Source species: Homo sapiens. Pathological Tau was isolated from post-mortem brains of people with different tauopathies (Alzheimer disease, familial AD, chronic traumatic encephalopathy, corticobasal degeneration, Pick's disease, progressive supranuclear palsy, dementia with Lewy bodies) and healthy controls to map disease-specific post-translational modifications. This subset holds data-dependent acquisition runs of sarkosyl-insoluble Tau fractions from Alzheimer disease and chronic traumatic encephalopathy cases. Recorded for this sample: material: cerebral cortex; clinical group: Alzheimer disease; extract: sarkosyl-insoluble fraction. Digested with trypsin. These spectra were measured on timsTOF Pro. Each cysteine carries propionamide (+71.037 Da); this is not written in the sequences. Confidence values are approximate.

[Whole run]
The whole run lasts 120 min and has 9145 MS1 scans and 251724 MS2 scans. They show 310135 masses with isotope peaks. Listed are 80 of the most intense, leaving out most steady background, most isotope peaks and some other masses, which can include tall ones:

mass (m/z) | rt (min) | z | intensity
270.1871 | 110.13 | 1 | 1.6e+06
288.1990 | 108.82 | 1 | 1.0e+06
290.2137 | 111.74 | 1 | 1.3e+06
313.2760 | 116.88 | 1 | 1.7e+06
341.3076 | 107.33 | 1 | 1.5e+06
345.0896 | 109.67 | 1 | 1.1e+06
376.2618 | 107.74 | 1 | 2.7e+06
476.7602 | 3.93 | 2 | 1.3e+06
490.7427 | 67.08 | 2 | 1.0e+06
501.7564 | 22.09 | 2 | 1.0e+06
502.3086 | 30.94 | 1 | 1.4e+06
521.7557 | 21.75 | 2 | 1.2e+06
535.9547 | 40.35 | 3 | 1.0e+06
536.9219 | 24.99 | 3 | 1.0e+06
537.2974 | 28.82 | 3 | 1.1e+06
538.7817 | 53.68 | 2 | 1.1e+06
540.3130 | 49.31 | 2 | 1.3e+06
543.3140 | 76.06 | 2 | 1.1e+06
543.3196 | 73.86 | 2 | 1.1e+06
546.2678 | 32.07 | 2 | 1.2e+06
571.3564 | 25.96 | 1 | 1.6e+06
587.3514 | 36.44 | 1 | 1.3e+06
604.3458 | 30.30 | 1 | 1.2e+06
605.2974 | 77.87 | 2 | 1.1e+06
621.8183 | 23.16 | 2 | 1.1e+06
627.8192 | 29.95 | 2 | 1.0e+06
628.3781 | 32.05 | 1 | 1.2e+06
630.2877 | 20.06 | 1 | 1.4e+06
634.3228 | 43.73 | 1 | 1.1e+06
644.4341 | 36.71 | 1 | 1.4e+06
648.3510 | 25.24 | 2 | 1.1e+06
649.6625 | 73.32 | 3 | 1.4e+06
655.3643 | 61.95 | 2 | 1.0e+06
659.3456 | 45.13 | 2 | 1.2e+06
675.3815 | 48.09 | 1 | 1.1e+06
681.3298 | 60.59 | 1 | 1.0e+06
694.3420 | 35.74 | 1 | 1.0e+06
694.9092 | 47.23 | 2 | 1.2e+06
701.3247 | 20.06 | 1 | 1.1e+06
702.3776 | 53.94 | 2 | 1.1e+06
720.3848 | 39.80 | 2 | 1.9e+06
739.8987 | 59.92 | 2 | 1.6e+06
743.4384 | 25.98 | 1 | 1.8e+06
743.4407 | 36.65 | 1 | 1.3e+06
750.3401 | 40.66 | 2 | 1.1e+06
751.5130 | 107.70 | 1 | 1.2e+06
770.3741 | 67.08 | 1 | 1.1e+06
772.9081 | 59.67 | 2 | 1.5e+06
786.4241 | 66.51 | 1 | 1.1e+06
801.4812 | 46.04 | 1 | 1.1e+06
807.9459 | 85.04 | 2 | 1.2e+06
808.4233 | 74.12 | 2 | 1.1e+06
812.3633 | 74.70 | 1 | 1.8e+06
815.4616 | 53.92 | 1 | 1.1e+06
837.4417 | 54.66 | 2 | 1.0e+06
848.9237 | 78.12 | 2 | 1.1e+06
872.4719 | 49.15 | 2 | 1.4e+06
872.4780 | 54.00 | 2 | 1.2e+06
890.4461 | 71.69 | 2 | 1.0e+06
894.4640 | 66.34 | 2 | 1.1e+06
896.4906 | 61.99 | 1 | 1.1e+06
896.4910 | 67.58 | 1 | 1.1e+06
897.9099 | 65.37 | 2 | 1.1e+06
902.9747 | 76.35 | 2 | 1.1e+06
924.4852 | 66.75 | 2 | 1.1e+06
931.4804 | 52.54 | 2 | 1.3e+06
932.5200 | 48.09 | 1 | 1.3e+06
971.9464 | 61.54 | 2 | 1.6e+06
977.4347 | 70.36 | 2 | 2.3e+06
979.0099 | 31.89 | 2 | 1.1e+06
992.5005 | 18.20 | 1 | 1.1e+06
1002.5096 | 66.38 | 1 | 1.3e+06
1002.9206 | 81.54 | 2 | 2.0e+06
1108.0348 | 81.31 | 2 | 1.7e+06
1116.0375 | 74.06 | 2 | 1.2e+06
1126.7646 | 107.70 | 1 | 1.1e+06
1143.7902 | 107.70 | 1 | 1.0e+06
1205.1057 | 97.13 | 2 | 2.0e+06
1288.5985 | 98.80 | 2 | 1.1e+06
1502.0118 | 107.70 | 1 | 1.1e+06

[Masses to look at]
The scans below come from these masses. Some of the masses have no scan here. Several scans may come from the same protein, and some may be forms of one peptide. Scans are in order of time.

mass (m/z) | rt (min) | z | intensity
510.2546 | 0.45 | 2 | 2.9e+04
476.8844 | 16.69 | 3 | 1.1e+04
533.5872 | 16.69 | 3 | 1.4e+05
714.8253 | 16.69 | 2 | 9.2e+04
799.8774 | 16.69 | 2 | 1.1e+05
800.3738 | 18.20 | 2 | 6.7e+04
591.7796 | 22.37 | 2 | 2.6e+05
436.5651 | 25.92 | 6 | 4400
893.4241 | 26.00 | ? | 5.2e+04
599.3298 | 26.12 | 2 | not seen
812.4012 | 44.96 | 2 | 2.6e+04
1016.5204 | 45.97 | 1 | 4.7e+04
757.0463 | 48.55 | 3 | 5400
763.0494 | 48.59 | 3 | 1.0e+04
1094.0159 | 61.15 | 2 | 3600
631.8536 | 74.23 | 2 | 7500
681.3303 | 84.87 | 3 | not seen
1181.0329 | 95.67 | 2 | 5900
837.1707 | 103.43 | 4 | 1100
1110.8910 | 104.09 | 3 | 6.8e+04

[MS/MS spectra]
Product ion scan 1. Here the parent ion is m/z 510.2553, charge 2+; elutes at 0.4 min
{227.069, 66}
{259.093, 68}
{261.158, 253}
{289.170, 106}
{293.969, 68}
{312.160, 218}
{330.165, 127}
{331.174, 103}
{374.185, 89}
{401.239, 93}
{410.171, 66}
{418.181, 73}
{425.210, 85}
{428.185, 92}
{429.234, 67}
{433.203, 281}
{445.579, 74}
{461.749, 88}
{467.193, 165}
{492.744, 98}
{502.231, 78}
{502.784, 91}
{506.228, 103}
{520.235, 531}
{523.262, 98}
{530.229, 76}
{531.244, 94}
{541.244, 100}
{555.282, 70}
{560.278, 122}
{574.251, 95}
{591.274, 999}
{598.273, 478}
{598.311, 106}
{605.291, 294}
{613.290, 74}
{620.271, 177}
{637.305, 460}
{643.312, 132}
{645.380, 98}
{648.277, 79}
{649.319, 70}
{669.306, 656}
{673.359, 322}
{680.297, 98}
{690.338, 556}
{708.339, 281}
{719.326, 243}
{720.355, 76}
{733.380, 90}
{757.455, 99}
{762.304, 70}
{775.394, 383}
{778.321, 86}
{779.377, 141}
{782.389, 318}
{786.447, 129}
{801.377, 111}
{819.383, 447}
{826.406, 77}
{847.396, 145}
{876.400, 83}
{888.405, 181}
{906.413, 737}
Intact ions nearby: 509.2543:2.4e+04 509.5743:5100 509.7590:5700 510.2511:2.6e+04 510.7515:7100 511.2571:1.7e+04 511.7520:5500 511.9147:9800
Match: LSEVASGDNK
Match probability: 99%
Protein: 14-3-3 protein beta/alpha (YWHAB, P31946)
Annotated peaks: y2 = 261.158, y4 = 433.203, y5 = 520.235, y6 = 591.274, y7 = 690.338, y8 = 819.383, y9 = 906.413, b3 = 330.165, b4 = 429.234, y6-NH3 = 574.251, y8-H2O = 801.377, y9-H2O = 888.405, a4 = 401.239

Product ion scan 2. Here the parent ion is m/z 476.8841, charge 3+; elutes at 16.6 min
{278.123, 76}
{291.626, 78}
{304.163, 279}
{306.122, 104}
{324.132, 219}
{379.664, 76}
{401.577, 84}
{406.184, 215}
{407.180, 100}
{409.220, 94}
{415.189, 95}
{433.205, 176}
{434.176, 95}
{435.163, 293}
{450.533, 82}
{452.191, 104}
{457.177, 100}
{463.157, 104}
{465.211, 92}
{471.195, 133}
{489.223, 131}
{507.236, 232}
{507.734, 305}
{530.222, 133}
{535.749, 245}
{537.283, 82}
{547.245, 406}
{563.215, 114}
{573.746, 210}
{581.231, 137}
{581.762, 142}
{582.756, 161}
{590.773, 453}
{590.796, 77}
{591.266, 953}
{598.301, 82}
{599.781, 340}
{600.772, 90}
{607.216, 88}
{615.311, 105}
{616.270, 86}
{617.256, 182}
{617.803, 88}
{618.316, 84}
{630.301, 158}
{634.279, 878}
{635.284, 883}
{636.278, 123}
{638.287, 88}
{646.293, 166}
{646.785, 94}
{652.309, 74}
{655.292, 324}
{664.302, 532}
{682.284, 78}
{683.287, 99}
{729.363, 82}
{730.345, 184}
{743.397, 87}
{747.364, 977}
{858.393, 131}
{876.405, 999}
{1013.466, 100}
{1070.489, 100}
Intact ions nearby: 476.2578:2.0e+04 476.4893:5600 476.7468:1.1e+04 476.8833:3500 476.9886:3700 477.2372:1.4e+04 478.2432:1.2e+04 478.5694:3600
Match: TEQGHELSNEER
Match probability: 99%
Protein: 14-3-3 protein beta/alpha (YWHAB, P31946)
Annotated peaks: y2 = 304.163, y3 = 433.205, y4 = 547.245, y5 = 634.279, y6 = 747.364, y7 = 876.405, y8 = 1013.466, y8²⁺ = 507.236, y9 = 1070.489, y9²⁺ = 535.749, y10²⁺ = 599.781, y11²⁺ = 664.302, b6 = 682.284, y3-H2O = 415.189, y4-NH3 = 530.222, y5-H2O = 616.270, y5-NH3 = 617.256, y6-H2O = 729.363, y6-NH3 = 730.345, y7-H2O = 858.393, y10-H2O²⁺ = 590.773, y10-NH3²⁺ = 591.266, y11-H2O²⁺ = 655.292, internal GHE-H2O = 306.122, internal GHE = 324.132, internal EQGH = 452.191

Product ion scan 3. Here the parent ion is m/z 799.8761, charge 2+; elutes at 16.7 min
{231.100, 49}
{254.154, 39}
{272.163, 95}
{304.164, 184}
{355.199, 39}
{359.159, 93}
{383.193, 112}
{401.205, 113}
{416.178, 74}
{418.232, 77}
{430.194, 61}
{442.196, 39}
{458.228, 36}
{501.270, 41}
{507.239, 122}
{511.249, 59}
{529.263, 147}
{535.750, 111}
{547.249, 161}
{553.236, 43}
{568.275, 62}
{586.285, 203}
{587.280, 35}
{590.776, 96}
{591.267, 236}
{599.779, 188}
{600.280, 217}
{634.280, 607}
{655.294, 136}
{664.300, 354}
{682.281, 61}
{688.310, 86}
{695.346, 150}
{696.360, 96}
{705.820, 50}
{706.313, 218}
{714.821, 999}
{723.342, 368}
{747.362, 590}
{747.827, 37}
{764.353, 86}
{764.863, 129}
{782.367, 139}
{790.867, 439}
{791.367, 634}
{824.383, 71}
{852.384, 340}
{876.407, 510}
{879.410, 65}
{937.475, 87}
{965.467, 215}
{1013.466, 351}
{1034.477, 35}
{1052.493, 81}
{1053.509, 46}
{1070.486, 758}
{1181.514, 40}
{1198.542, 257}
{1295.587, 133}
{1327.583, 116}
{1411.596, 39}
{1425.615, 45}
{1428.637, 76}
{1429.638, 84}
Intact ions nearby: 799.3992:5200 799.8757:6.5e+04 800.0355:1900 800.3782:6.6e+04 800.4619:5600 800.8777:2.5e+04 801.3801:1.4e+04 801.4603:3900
Relative to scan 2, this peptide measures about 170.11 Da heavier. The two peak together, so the shorter may have broken off the longer in the ion source. Shared peaks include that scan's y6, y7, y8, y8²⁺, y9, y9²⁺, y10²⁺ and y11²⁺. Moved by the same mass: scan 2's b6 to 852.384 (b8 here).
Match: AVTEQGHELSNEER
Match probability: 99%
Protein: 14-3-3 protein beta/alpha (YWHAB, P31946)
Annotated peaks: y2 = 304.164, y4 = 547.249, y5 = 634.280, y6 = 747.362, y7 = 876.407, y8 = 1013.466, y8²⁺ = 507.239, y9 = 1070.486, y9²⁺ = 535.750, y10 = 1198.542, y10²⁺ = 599.779, y11 = 1327.583, y11²⁺ = 664.300, y12 = 1428.637, y12²⁺ = 714.821, y13²⁺ = 764.353, b3 = 272.163, b4 = 401.205, b5 = 529.263, b6 = 586.285, b7 = 723.342, b8 = 852.384, b9 = 965.467, b10 = 1052.493, b12 = 1295.587, y3-NH3 = 416.178, y7-NH3²⁺ = 430.194, y10-NH3 = 1181.514, y10-H2O²⁺ = 590.776, y10-NH3²⁺ = 591.267, y11-H2O²⁺ = 655.294, y12-NH3 = 1411.596, y12-H2O²⁺ = 705.820, b3-H2O = 254.154, b4-H2O = 383.193, b5-H2O = 511.249, b6-H2O = 568.275, b7-NH3 = 706.313, b10-H2O = 1034.477, a5 = 501.270, a7 = 695.346, a9 = 937.475, prec-H2O²⁺ = 790.867, prec-NH3²⁺ = 791.367, internal TE = 231.100, internal TEQ = 359.159, internal VTEQ = 458.228, y10²⁺ iso1 = 600.280, y12 iso1 = 1429.638

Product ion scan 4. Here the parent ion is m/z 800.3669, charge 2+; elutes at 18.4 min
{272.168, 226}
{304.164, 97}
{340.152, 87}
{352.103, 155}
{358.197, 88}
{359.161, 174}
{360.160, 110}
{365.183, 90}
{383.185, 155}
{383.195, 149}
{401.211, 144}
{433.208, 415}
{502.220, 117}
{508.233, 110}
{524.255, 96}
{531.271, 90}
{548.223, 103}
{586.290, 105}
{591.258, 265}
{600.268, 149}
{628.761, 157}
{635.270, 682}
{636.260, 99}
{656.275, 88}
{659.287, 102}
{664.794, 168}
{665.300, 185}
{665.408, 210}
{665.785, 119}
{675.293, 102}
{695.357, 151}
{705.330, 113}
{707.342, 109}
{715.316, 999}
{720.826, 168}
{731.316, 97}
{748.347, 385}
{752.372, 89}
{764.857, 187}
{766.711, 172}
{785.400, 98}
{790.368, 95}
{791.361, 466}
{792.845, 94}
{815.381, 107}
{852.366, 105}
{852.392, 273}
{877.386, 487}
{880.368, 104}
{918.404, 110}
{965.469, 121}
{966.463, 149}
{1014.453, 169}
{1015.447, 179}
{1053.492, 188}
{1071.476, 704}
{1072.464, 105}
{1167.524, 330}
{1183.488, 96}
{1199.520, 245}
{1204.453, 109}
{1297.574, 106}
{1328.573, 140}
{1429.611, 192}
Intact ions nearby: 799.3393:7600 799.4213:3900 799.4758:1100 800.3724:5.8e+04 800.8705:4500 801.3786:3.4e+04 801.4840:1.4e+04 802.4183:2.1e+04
Compared with scan 3, the neutral mass is about 0.98 Da heavier. Recurring here: that scan's b6, b8, b9 and y2. Shifted by that mass: scan 3's y4 to 548.223, y5 to 635.270, y6 to 748.347, y7 to 877.386, y8 to 1014.453.
Match: AVTEQGHELSN[+0.9840]EER
Match probability: 99%
Protein: 14-3-3 protein beta/alpha (YWHAB, P31946)
Annotated peaks: y2 = 304.164, y3 = 433.208, y4 = 548.223, y5 = 635.270, y6 = 748.347, y7 = 877.386, y8 = 1014.453, y9 = 1071.476, y10 = 1199.520, y10²⁺ = 600.268, y11 = 1328.573, y11²⁺ = 664.794, y12 = 1429.611, y12²⁺ = 715.316, y13²⁺ = 764.857, b6 = 586.290, b8 = 852.392, b9 = 965.469, b11 = 1167.524, y6-NH3 = 731.316, y10-H2O²⁺ = 591.258, y11-NH3²⁺ = 656.275, b4-H2O = 383.195, b7-H2O = 705.330, prec-H2O²⁺ = 791.361, y11²⁺ iso1 = 665.300

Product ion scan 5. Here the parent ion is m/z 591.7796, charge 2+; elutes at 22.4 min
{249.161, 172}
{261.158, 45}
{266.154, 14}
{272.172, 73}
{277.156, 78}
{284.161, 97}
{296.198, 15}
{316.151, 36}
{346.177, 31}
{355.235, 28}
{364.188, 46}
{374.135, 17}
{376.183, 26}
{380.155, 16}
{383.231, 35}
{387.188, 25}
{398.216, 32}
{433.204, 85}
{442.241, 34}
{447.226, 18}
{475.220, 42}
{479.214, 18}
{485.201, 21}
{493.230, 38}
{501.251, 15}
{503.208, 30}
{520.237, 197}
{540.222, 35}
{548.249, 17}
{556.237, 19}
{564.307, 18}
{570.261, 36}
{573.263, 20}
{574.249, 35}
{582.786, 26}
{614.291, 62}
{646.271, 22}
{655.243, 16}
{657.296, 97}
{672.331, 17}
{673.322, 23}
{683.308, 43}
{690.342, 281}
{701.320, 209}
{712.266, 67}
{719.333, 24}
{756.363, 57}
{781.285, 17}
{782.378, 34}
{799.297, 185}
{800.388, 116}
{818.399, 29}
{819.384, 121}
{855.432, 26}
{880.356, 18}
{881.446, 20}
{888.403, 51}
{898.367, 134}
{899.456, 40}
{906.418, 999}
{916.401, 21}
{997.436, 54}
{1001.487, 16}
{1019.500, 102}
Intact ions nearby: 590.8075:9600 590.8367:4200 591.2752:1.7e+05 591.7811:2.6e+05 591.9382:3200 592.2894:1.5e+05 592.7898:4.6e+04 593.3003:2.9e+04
Compared with scan 1, the neutral mass is about 163.05 Da heavier. The peaks in common include that scan's y2, y4, y5, y7, y8 and y9.
Match: YLSEVASGDNK
Match probability: 90%
Protein: 14-3-3 protein beta/alpha (YWHAB, P31946)
Annotated peaks: y2 = 261.158, y3 = 376.183, y4 = 433.204, y5 = 520.237, y7 = 690.342, y8 = 819.384, y9 = 906.418, y10 = 1019.500, b2 = 277.156, b3 = 364.188, b4 = 493.230, y5-NH3 = 503.208, y6-H2O = 573.263, y6-NH3 = 574.249, y7-H2O = 672.331, y7-NH3 = 673.322, y9-H2O = 888.403, y10-H2O = 1001.487, y10-H2O²⁺ = 501.251, b3-H2O = 346.177, b4-H2O = 475.220, a2 = 249.161, prec-H2O²⁺ = 582.786, internal SEV = 316.151, internal SEVA = 387.188

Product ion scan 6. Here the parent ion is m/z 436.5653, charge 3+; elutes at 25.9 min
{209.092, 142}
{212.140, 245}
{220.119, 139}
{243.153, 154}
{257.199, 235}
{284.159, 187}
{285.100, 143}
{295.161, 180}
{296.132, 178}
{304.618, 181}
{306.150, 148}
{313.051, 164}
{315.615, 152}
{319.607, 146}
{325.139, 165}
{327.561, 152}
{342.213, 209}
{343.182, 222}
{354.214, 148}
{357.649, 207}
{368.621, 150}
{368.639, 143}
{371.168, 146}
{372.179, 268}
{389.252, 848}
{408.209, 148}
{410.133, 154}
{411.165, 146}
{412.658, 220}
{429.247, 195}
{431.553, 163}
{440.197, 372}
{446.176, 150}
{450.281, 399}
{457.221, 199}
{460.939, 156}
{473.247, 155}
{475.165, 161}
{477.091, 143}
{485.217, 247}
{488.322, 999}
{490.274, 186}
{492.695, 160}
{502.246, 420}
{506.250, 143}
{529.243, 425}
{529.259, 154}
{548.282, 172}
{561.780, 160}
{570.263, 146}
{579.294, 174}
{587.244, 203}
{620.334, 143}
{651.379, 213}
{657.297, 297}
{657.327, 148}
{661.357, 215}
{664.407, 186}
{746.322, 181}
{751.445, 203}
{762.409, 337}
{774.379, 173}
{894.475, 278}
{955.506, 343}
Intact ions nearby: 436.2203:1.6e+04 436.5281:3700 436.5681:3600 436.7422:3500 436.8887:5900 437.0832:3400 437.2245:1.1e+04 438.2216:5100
Match: T[-18.0106]SLMNQYVNKK
Match probability: 45%
Close rivals: TS[-18.0106]LMNQYVNKK (prob. 35%); none of these (prob. 20%)
These differ only in where the modification sits.
Protein: Ras-related protein Rab-7a (RAB7A, P51149)
Annotated peaks under the best match: y3 = 389.252, y4 = 488.322, y5 = 651.379, b3 = 284.159, b5 = 529.243, b6 = 657.297, y6-NH3 = 762.409, internal VNK = 342.213

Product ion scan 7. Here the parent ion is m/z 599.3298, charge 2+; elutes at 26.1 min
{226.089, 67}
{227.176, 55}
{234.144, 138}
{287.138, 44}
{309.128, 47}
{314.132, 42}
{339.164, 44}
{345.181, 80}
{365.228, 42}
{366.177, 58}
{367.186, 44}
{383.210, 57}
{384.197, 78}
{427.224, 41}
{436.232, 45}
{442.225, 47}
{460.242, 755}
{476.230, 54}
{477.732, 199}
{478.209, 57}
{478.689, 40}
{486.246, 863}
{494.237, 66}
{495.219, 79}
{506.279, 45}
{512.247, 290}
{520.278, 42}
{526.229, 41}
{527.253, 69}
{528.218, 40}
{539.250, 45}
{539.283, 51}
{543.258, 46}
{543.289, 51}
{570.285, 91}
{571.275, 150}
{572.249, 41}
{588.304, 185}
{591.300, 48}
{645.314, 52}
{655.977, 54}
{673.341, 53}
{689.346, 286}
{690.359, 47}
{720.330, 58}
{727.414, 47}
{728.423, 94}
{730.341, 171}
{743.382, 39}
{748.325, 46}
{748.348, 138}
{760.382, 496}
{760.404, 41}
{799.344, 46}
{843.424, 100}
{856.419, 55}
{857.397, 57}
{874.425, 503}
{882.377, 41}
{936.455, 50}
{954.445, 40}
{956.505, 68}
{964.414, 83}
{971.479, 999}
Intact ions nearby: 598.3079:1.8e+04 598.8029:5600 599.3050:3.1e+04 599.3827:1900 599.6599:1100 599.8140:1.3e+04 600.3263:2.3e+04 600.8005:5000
Match: LIPNATQPESK
Match probability: 99%
Protein: 14-3-3 protein beta/alpha (YWHAB, P31946)
Annotated peaks: y2 = 234.144, y4 = 460.242, y5 = 588.304, y6 = 689.346, y6²⁺ = 345.181, y7 = 760.382, y8 = 874.425, y9 = 971.479, y9²⁺ = 486.246, b2 = 227.176, y4-H2O = 442.225, y5-H2O = 570.285, y5-NH3 = 571.275, y8-H2O = 856.419, y8-NH3 = 857.397, y9-NH3 = 954.445, y9-NH3²⁺ = 477.732, internal NAT = 287.138, internal PES = 314.132, internal PNATQ = 512.247

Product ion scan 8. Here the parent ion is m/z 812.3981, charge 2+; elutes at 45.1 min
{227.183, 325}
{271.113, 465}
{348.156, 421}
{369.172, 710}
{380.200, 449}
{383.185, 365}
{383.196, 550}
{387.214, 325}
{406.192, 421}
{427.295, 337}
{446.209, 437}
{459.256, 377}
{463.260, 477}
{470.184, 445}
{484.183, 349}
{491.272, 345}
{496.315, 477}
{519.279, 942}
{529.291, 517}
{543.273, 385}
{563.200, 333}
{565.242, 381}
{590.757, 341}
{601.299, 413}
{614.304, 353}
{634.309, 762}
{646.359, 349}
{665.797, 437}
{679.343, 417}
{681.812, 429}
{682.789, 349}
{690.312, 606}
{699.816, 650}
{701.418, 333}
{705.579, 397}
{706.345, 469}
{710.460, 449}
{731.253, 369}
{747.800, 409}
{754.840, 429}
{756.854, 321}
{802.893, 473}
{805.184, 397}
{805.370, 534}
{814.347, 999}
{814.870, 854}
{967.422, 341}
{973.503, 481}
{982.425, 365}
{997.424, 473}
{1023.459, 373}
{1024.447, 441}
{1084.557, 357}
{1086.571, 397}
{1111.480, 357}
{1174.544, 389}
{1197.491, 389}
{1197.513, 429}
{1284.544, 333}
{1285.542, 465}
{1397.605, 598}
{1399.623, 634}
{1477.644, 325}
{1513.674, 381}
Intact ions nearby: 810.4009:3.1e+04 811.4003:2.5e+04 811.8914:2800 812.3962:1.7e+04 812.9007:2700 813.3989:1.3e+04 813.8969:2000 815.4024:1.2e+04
Match: ILLSSSGCSADIDSGK
Match probability: 90%
Protein: Volume-regulated anion channel subunit LRRC8B (LRRC8B, Q6P9F7)
Annotated peaks: y4 = 406.192, y5 = 519.279, y6 = 634.309, y10 = 1023.459, y12 = 1197.513, y13 = 1284.544, y14 = 1397.605, b4 = 427.295, y12-NH3²⁺ = 590.757, y14-H2O²⁺ = 690.312, b5-H2O = 496.315, y13 iso1 = 1285.542

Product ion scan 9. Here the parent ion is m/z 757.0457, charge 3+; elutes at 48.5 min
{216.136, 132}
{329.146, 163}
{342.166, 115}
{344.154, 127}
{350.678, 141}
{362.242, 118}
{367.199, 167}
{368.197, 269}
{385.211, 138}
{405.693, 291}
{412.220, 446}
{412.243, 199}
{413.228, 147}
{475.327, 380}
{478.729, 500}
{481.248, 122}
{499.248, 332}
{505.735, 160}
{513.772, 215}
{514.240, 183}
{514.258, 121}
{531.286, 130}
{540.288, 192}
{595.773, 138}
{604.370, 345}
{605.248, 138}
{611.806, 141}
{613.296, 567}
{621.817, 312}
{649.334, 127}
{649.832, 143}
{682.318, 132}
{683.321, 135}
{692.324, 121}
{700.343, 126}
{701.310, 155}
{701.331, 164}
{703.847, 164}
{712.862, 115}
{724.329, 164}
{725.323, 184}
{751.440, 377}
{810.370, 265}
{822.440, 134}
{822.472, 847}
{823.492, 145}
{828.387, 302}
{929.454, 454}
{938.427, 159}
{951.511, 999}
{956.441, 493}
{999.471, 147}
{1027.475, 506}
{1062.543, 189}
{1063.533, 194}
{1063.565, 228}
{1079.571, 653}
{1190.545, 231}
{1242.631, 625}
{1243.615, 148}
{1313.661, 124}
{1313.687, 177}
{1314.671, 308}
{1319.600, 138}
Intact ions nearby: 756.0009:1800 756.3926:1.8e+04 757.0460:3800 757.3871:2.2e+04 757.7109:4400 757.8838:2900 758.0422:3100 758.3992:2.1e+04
Match: QT[-18.0106]TVSNSQQAYQEAFEISKK
Match probability: 40%
Close rivals: QTT[-18.0106]VSNSQQAYQEAFEISKK (prob. 40%); none of these (prob. 20%)
These differ only in where the modification sits.
Protein: 14-3-3 protein beta/alpha (YWHAB, P31946)
Annotated peaks under the best match: y3 = 362.242, y4 = 475.327, y5 = 604.370, y6 = 751.440, y7 = 822.472, y8 = 951.511, y9 = 1079.571, y9²⁺ = 540.288, y10 = 1242.631, y10²⁺ = 621.817, y11 = 1313.661, y16²⁺ = 929.454, b4 = 412.220, b5 = 499.248, b6 = 613.296, b8 = 828.387, b9 = 956.441, b10 = 1027.475, b11 = 1190.545, y9-NH3 = 1062.543, y9-H2O²⁺ = 531.286, y12-NH3²⁺ = 712.862, b5-H2O = 481.248, b7-H2O = 682.318, b8-H2O = 810.370, b9-H2O = 938.427, internal SK = 216.136, internal QEA = 329.146, internal SQQ = 344.154

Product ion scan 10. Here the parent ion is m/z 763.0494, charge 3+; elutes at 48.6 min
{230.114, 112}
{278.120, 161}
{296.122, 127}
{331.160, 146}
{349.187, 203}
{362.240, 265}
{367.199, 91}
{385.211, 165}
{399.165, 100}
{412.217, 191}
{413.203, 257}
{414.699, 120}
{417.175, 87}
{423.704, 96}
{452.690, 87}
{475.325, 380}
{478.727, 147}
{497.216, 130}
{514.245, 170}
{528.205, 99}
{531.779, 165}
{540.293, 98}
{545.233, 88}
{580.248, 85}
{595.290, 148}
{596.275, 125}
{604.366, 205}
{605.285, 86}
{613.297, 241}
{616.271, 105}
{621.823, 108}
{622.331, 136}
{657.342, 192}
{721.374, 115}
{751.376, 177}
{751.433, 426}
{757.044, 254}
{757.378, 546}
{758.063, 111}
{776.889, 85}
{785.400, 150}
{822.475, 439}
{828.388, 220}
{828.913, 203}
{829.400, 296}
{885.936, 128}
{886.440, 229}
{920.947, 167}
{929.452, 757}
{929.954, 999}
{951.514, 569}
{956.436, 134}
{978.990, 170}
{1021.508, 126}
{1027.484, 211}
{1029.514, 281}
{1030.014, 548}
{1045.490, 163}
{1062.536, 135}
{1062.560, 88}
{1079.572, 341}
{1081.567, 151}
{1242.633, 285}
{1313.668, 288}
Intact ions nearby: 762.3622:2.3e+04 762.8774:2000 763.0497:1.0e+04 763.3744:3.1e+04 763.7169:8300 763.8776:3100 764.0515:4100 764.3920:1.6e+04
Match: QTTVSNSQQAYQEAFEISKK
Match probability: 99%
Protein: 14-3-3 protein beta/alpha (YWHAB, P31946)
Annotated peaks: y3 = 362.240, y4 = 475.325, y5 = 604.366, y6 = 751.433, y7 = 822.475, y8 = 951.514, y9 = 1079.572, y9²⁺ = 540.293, y10 = 1242.633, y10²⁺ = 621.823, y11 = 1313.668, y11²⁺ = 657.342, y12²⁺ = 721.374, y13²⁺ = 785.400, y14²⁺ = 828.913, y15²⁺ = 885.936, y16²⁺ = 929.452, y17²⁺ = 978.990, y18²⁺ = 1029.514, b2 = 230.114, b3 = 331.160, b10 = 1045.490, y9-NH3 = 1062.536, y9-NH3²⁺ = 531.779, y13-NH3²⁺ = 776.889, y16-NH3²⁺ = 920.947, b4-H2O = 412.217, b4-NH3 = 413.203, b6-H2O = 613.297, b8-H2O = 828.388, b9-H2O = 956.436, b10-H2O = 1027.484, prec-H2O³⁺ = 757.044, prec-NH3³⁺ = 757.378, internal SNSQ = 417.175, y15²⁺ iso1 = 886.440, y16²⁺ iso1 = 929.954, y18²⁺ iso1 = 1030.014

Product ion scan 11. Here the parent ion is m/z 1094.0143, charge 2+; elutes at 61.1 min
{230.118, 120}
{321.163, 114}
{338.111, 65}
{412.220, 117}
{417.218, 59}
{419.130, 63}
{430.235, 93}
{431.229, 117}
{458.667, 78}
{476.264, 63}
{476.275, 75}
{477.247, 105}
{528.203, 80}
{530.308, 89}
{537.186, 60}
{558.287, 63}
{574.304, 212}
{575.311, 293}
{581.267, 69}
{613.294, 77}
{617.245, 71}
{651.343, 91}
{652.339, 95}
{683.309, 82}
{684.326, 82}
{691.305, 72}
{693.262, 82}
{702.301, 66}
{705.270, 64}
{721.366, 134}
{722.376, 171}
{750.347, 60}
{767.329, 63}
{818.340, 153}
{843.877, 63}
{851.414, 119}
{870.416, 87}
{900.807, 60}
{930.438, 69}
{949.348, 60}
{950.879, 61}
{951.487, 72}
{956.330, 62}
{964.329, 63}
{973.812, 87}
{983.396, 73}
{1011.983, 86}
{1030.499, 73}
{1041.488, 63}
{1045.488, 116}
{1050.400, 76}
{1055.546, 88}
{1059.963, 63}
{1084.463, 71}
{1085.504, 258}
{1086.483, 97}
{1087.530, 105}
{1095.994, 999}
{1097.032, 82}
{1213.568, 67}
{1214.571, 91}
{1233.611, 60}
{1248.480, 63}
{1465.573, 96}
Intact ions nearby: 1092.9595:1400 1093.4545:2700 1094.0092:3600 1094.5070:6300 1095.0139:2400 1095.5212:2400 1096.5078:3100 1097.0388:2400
Match: QTTVSNSQQAYQEAFEIS[+27.9949]K
Match probability: 25%
Close rivals: none of these (prob. 75%)
Protein: 14-3-3 protein beta/alpha (YWHAB, P31946), if the peptide is right
Annotated peaks: y5 = 651.343, y6 = 722.376, y7 = 851.414, y10 = 1213.568, b4 = 430.235, b10 = 1045.488, b4-H2O = 412.220, b6-H2O = 613.294, prec-NH3²⁺ = 1085.504, y10 iso1 = 1214.571

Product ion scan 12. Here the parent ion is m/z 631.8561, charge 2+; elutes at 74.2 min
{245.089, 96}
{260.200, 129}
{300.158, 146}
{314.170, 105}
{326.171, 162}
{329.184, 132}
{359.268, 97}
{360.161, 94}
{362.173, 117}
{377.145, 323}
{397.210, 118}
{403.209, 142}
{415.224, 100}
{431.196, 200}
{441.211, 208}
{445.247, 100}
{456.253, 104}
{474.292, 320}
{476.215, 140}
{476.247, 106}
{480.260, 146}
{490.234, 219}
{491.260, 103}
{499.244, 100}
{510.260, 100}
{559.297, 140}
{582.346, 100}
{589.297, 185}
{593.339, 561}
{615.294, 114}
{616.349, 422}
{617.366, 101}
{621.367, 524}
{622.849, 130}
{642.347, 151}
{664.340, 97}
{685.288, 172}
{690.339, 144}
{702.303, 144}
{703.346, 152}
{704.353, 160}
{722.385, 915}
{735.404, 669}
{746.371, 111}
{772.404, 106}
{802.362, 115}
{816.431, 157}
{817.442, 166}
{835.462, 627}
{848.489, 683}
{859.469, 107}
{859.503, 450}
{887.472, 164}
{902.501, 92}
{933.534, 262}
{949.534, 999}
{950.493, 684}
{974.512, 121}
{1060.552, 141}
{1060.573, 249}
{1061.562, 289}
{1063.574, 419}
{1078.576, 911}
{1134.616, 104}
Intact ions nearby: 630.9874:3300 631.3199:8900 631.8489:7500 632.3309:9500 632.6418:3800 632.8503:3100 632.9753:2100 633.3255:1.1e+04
Match: ALETLNFDVIK
Match probability: 99%
Protein: Polyadenylate-binding protein 1-like 2 (PABPC1L2A, Q5JQF8)
Annotated peaks: y2 = 260.200, y3 = 359.268, y4 = 474.292, y5 = 621.367, y6 = 735.404, y7 = 848.489, y8 = 949.534, y9 = 1078.576, b3 = 314.170, b4 = 415.224, b6 = 642.347, y9-H2O = 1060.573, y9-NH3 = 1061.562, b4-H2O = 397.210, prec-H2O²⁺ = 622.849, internal TLN = 329.184, internal FDV = 362.173, internal NFD = 377.145, internal NFDV = 476.215, internal LNFD = 490.234

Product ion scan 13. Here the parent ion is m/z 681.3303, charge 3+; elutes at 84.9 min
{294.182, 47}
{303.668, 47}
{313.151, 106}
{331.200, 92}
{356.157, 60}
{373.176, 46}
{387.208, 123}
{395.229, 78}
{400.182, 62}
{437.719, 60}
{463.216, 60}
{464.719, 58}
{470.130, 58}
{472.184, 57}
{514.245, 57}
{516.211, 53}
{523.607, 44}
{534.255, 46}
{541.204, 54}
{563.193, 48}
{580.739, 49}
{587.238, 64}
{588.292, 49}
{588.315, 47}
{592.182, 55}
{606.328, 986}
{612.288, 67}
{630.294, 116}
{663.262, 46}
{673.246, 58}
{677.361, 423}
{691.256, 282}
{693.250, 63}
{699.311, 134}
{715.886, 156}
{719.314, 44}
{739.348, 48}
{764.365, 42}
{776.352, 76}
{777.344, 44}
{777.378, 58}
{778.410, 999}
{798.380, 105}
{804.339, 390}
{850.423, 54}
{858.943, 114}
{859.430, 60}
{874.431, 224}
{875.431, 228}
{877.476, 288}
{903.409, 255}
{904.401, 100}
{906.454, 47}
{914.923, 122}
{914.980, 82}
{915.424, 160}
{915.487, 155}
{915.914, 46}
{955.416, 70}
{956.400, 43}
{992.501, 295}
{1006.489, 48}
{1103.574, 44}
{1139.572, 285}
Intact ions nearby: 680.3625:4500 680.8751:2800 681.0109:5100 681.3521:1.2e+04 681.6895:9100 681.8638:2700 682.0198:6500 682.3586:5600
Match: GADCCVLVFDVTAPNTFK
Match probability: 99%
Protein: Ras-related protein Rab-7a (RAB7A, P51149)
Annotated peaks: y2 = 294.182, y3 = 395.229, y5 = 606.328, y5²⁺ = 303.668, y6 = 677.361, y7 = 778.410, y8 = 877.476, y9 = 992.501, y10 = 1139.572, b5 = 592.182, b6 = 691.256, b7 = 804.339, b8 = 903.409, y5-H2O = 588.315, b6-H2O = 673.246, a6 = 663.262, internal PNT = 313.151, internal CVL = 387.208, internal FDVT = 463.216, internal DCCV = 563.193

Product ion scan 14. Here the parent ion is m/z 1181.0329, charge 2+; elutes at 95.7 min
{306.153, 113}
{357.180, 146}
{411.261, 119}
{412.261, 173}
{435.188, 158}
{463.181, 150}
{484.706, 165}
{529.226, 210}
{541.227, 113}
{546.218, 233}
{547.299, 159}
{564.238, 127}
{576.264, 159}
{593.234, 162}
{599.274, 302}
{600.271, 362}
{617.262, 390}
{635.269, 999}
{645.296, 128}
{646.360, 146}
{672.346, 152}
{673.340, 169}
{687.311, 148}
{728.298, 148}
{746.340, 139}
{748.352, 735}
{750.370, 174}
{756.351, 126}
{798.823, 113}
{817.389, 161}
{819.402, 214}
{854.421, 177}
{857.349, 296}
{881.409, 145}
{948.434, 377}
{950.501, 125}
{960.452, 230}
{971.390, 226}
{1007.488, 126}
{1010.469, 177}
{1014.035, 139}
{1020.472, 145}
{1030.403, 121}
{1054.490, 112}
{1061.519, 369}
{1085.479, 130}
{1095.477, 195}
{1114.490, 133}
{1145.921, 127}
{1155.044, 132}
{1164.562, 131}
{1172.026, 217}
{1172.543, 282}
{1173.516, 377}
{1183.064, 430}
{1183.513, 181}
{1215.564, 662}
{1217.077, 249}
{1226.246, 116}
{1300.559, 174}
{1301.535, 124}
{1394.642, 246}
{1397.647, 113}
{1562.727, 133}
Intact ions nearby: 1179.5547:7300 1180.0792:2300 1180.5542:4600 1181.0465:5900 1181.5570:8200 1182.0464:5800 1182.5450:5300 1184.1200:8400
Match: TAFDEAIAELDTLNEESYKDS
Match probability: 99%
Protein: 14-3-3 protein beta/alpha (YWHAB, P31946)
Annotated peaks: y5 = 599.274, y6 = 728.298, y7 = 857.349, y8 = 971.390, y11 = 1300.559, b4 = 435.188, b5 = 564.238, b6 = 635.269, b7 = 748.352, b8 = 819.402, b9 = 948.434, b10 = 1061.519, b5-H2O = 546.218, b6-H2O = 617.262, prec-H2O²⁺ = 1172.026, prec-NH3²⁺ = 1172.543, internal LNE = 357.180, internal AFDE = 463.181

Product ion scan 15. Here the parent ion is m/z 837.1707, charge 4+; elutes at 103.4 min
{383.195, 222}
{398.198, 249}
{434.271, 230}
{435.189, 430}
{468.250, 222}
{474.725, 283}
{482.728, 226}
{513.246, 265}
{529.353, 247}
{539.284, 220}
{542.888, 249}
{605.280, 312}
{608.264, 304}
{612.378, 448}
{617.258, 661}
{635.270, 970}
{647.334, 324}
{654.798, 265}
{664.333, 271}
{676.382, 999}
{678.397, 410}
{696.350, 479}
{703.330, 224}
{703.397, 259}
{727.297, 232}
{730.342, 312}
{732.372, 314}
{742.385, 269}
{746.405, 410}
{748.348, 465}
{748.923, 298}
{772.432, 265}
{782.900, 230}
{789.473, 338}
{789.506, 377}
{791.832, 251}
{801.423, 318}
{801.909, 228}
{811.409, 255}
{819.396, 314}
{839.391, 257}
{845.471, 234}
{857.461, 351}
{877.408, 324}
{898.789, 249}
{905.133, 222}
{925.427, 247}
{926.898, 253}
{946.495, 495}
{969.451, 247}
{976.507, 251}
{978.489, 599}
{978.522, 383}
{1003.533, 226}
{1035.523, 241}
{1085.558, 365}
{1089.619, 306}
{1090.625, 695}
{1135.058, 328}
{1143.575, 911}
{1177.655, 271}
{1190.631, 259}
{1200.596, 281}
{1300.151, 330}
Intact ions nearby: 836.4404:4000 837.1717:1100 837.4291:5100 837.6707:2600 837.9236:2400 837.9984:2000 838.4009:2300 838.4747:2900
Relative to scan 14, the neutral mass is about 984.60 Da heavier. Recurring here: that scan's b4, b6, b7 and b8.
Match: TAFDEAIAELDTLNEESYKDSTLIM[+15.9949]QLLR
Match probability: 90%
Protein: 14-3-3 protein beta/alpha (YWHAB, P31946)
Annotated peaks: y4 = 529.353, y5 = 676.382, y6 = 789.473, y9 = 1090.625, y12²⁺ = 748.923, y16²⁺ = 978.489, y18²⁺ = 1085.558, b4 = 435.189, b6 = 635.270, b7 = 748.348, b8 = 819.396, y6-NH3 = 772.432, y16-CH4SO²⁺ = 946.495, b6-H2O = 617.258, b7-H2O = 730.342

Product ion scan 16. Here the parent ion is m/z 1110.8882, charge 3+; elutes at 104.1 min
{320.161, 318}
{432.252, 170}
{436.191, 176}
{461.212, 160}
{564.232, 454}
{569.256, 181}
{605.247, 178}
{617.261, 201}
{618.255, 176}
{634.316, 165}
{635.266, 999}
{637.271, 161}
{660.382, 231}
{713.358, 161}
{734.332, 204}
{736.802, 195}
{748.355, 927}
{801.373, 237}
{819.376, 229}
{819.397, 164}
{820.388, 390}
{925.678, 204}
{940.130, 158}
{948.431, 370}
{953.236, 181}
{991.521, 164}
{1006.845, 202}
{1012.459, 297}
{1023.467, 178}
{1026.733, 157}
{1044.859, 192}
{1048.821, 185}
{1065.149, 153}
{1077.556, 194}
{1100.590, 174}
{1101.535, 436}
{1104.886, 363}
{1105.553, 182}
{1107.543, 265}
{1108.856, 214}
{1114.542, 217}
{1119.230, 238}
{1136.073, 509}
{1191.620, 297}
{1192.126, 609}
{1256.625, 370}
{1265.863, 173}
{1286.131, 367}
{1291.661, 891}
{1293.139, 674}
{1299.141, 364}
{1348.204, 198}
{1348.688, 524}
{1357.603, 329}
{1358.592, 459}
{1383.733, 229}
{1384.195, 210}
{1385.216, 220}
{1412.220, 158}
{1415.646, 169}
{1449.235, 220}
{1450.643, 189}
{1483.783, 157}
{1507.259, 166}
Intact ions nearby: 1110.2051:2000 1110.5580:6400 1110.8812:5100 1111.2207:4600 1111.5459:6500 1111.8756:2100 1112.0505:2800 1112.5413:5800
Match: TAFDEAIAELDTLNEESYKDSTLIMQLLR picked at isotope +1
Match probability: 80%
Close rivals: TAFDEAIAELDTLN[+0.9840]EESYKDSTLIMQLLR (prob. 5%)
Protein: 14-3-3 protein beta/alpha (YWHAB, P31946)
Annotated peaks under the best match: y5 = 660.382, y18²⁺ = 1077.556, y20²⁺ = 1191.620, y22²⁺ = 1291.661, y23²⁺ = 1348.204, y24²⁺ = 1383.733, b3 = 320.161, b5 = 564.232, b6 = 635.266, b7 = 748.355, b8 = 819.397, b9 = 948.431, b6-H2O = 617.261, b8-H2O = 801.373, prec-NH3³⁺ = 1104.886, y20²⁺ iso1 = 1192.126

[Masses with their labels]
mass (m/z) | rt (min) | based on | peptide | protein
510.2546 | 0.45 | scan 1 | LSEVASGDNK | YWHAB
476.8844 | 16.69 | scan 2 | TEQGHELSNEER | YWHAB
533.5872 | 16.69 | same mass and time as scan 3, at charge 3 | AVTEQGHELSNEER | YWHAB
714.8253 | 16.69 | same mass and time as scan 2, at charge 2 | TEQGHELSNEER | YWHAB
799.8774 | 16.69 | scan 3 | AVTEQGHELSNEER | YWHAB
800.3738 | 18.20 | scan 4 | AVTEQGHELSN[+0.9840]EER | YWHAB
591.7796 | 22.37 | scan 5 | YLSEVASGDNK | YWHAB
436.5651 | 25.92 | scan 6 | T[-18.0106]SLMNQYVNKK (site uncertain) | RAB7A
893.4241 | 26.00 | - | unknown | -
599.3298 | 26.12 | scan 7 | LIPNATQPESK | YWHAB
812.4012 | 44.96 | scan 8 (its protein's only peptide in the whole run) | ILLSSSGCSADIDSGK | LRRC8B (rests on one peptide)
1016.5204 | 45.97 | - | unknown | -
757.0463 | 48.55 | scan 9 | QT[-18.0106]TVSNSQQAYQEAFEISKK (site uncertain) | YWHAB
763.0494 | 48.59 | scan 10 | QTTVSNSQQAYQEAFEISKK | YWHAB
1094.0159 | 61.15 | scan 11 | QTTVSNSQQAYQEAFEIS[+27.9949]K (only a guess) | YWHAB, if the peptide is right
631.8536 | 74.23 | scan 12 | ALETLNFDVIK | PABPC1L2A
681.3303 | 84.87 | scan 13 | GADCCVLVFDVTAPNTFK | RAB7A
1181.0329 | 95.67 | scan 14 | TAFDEAIAELDTLNEESYKDS | YWHAB
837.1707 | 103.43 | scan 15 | TAFDEAIAELDTLNEESYKDSTLIM[+15.9949]QLLR | YWHAB
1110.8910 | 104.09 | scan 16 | TAFDEAIAELDTLNEESYKDSTLIMQLLR picked at isotope +1 (modification uncertain) | YWHAB

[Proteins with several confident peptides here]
- Scans 1, 2, 3, 4, 5, 7, 9, 10, 14, 15 and 16: 8 peptides of 14-3-3 protein beta/alpha (YWHAB, P31946). These scans cover residues 30-43, 107-117, 130-160 and 196-224 of its 246 residues. Scan 11 may belong here too.
- Scans 6 and 13: 2 peptides of Ras-related protein Rab-7a (RAB7A, P51149). These scans cover residues 22-32 and 80-97 of its 207 residues.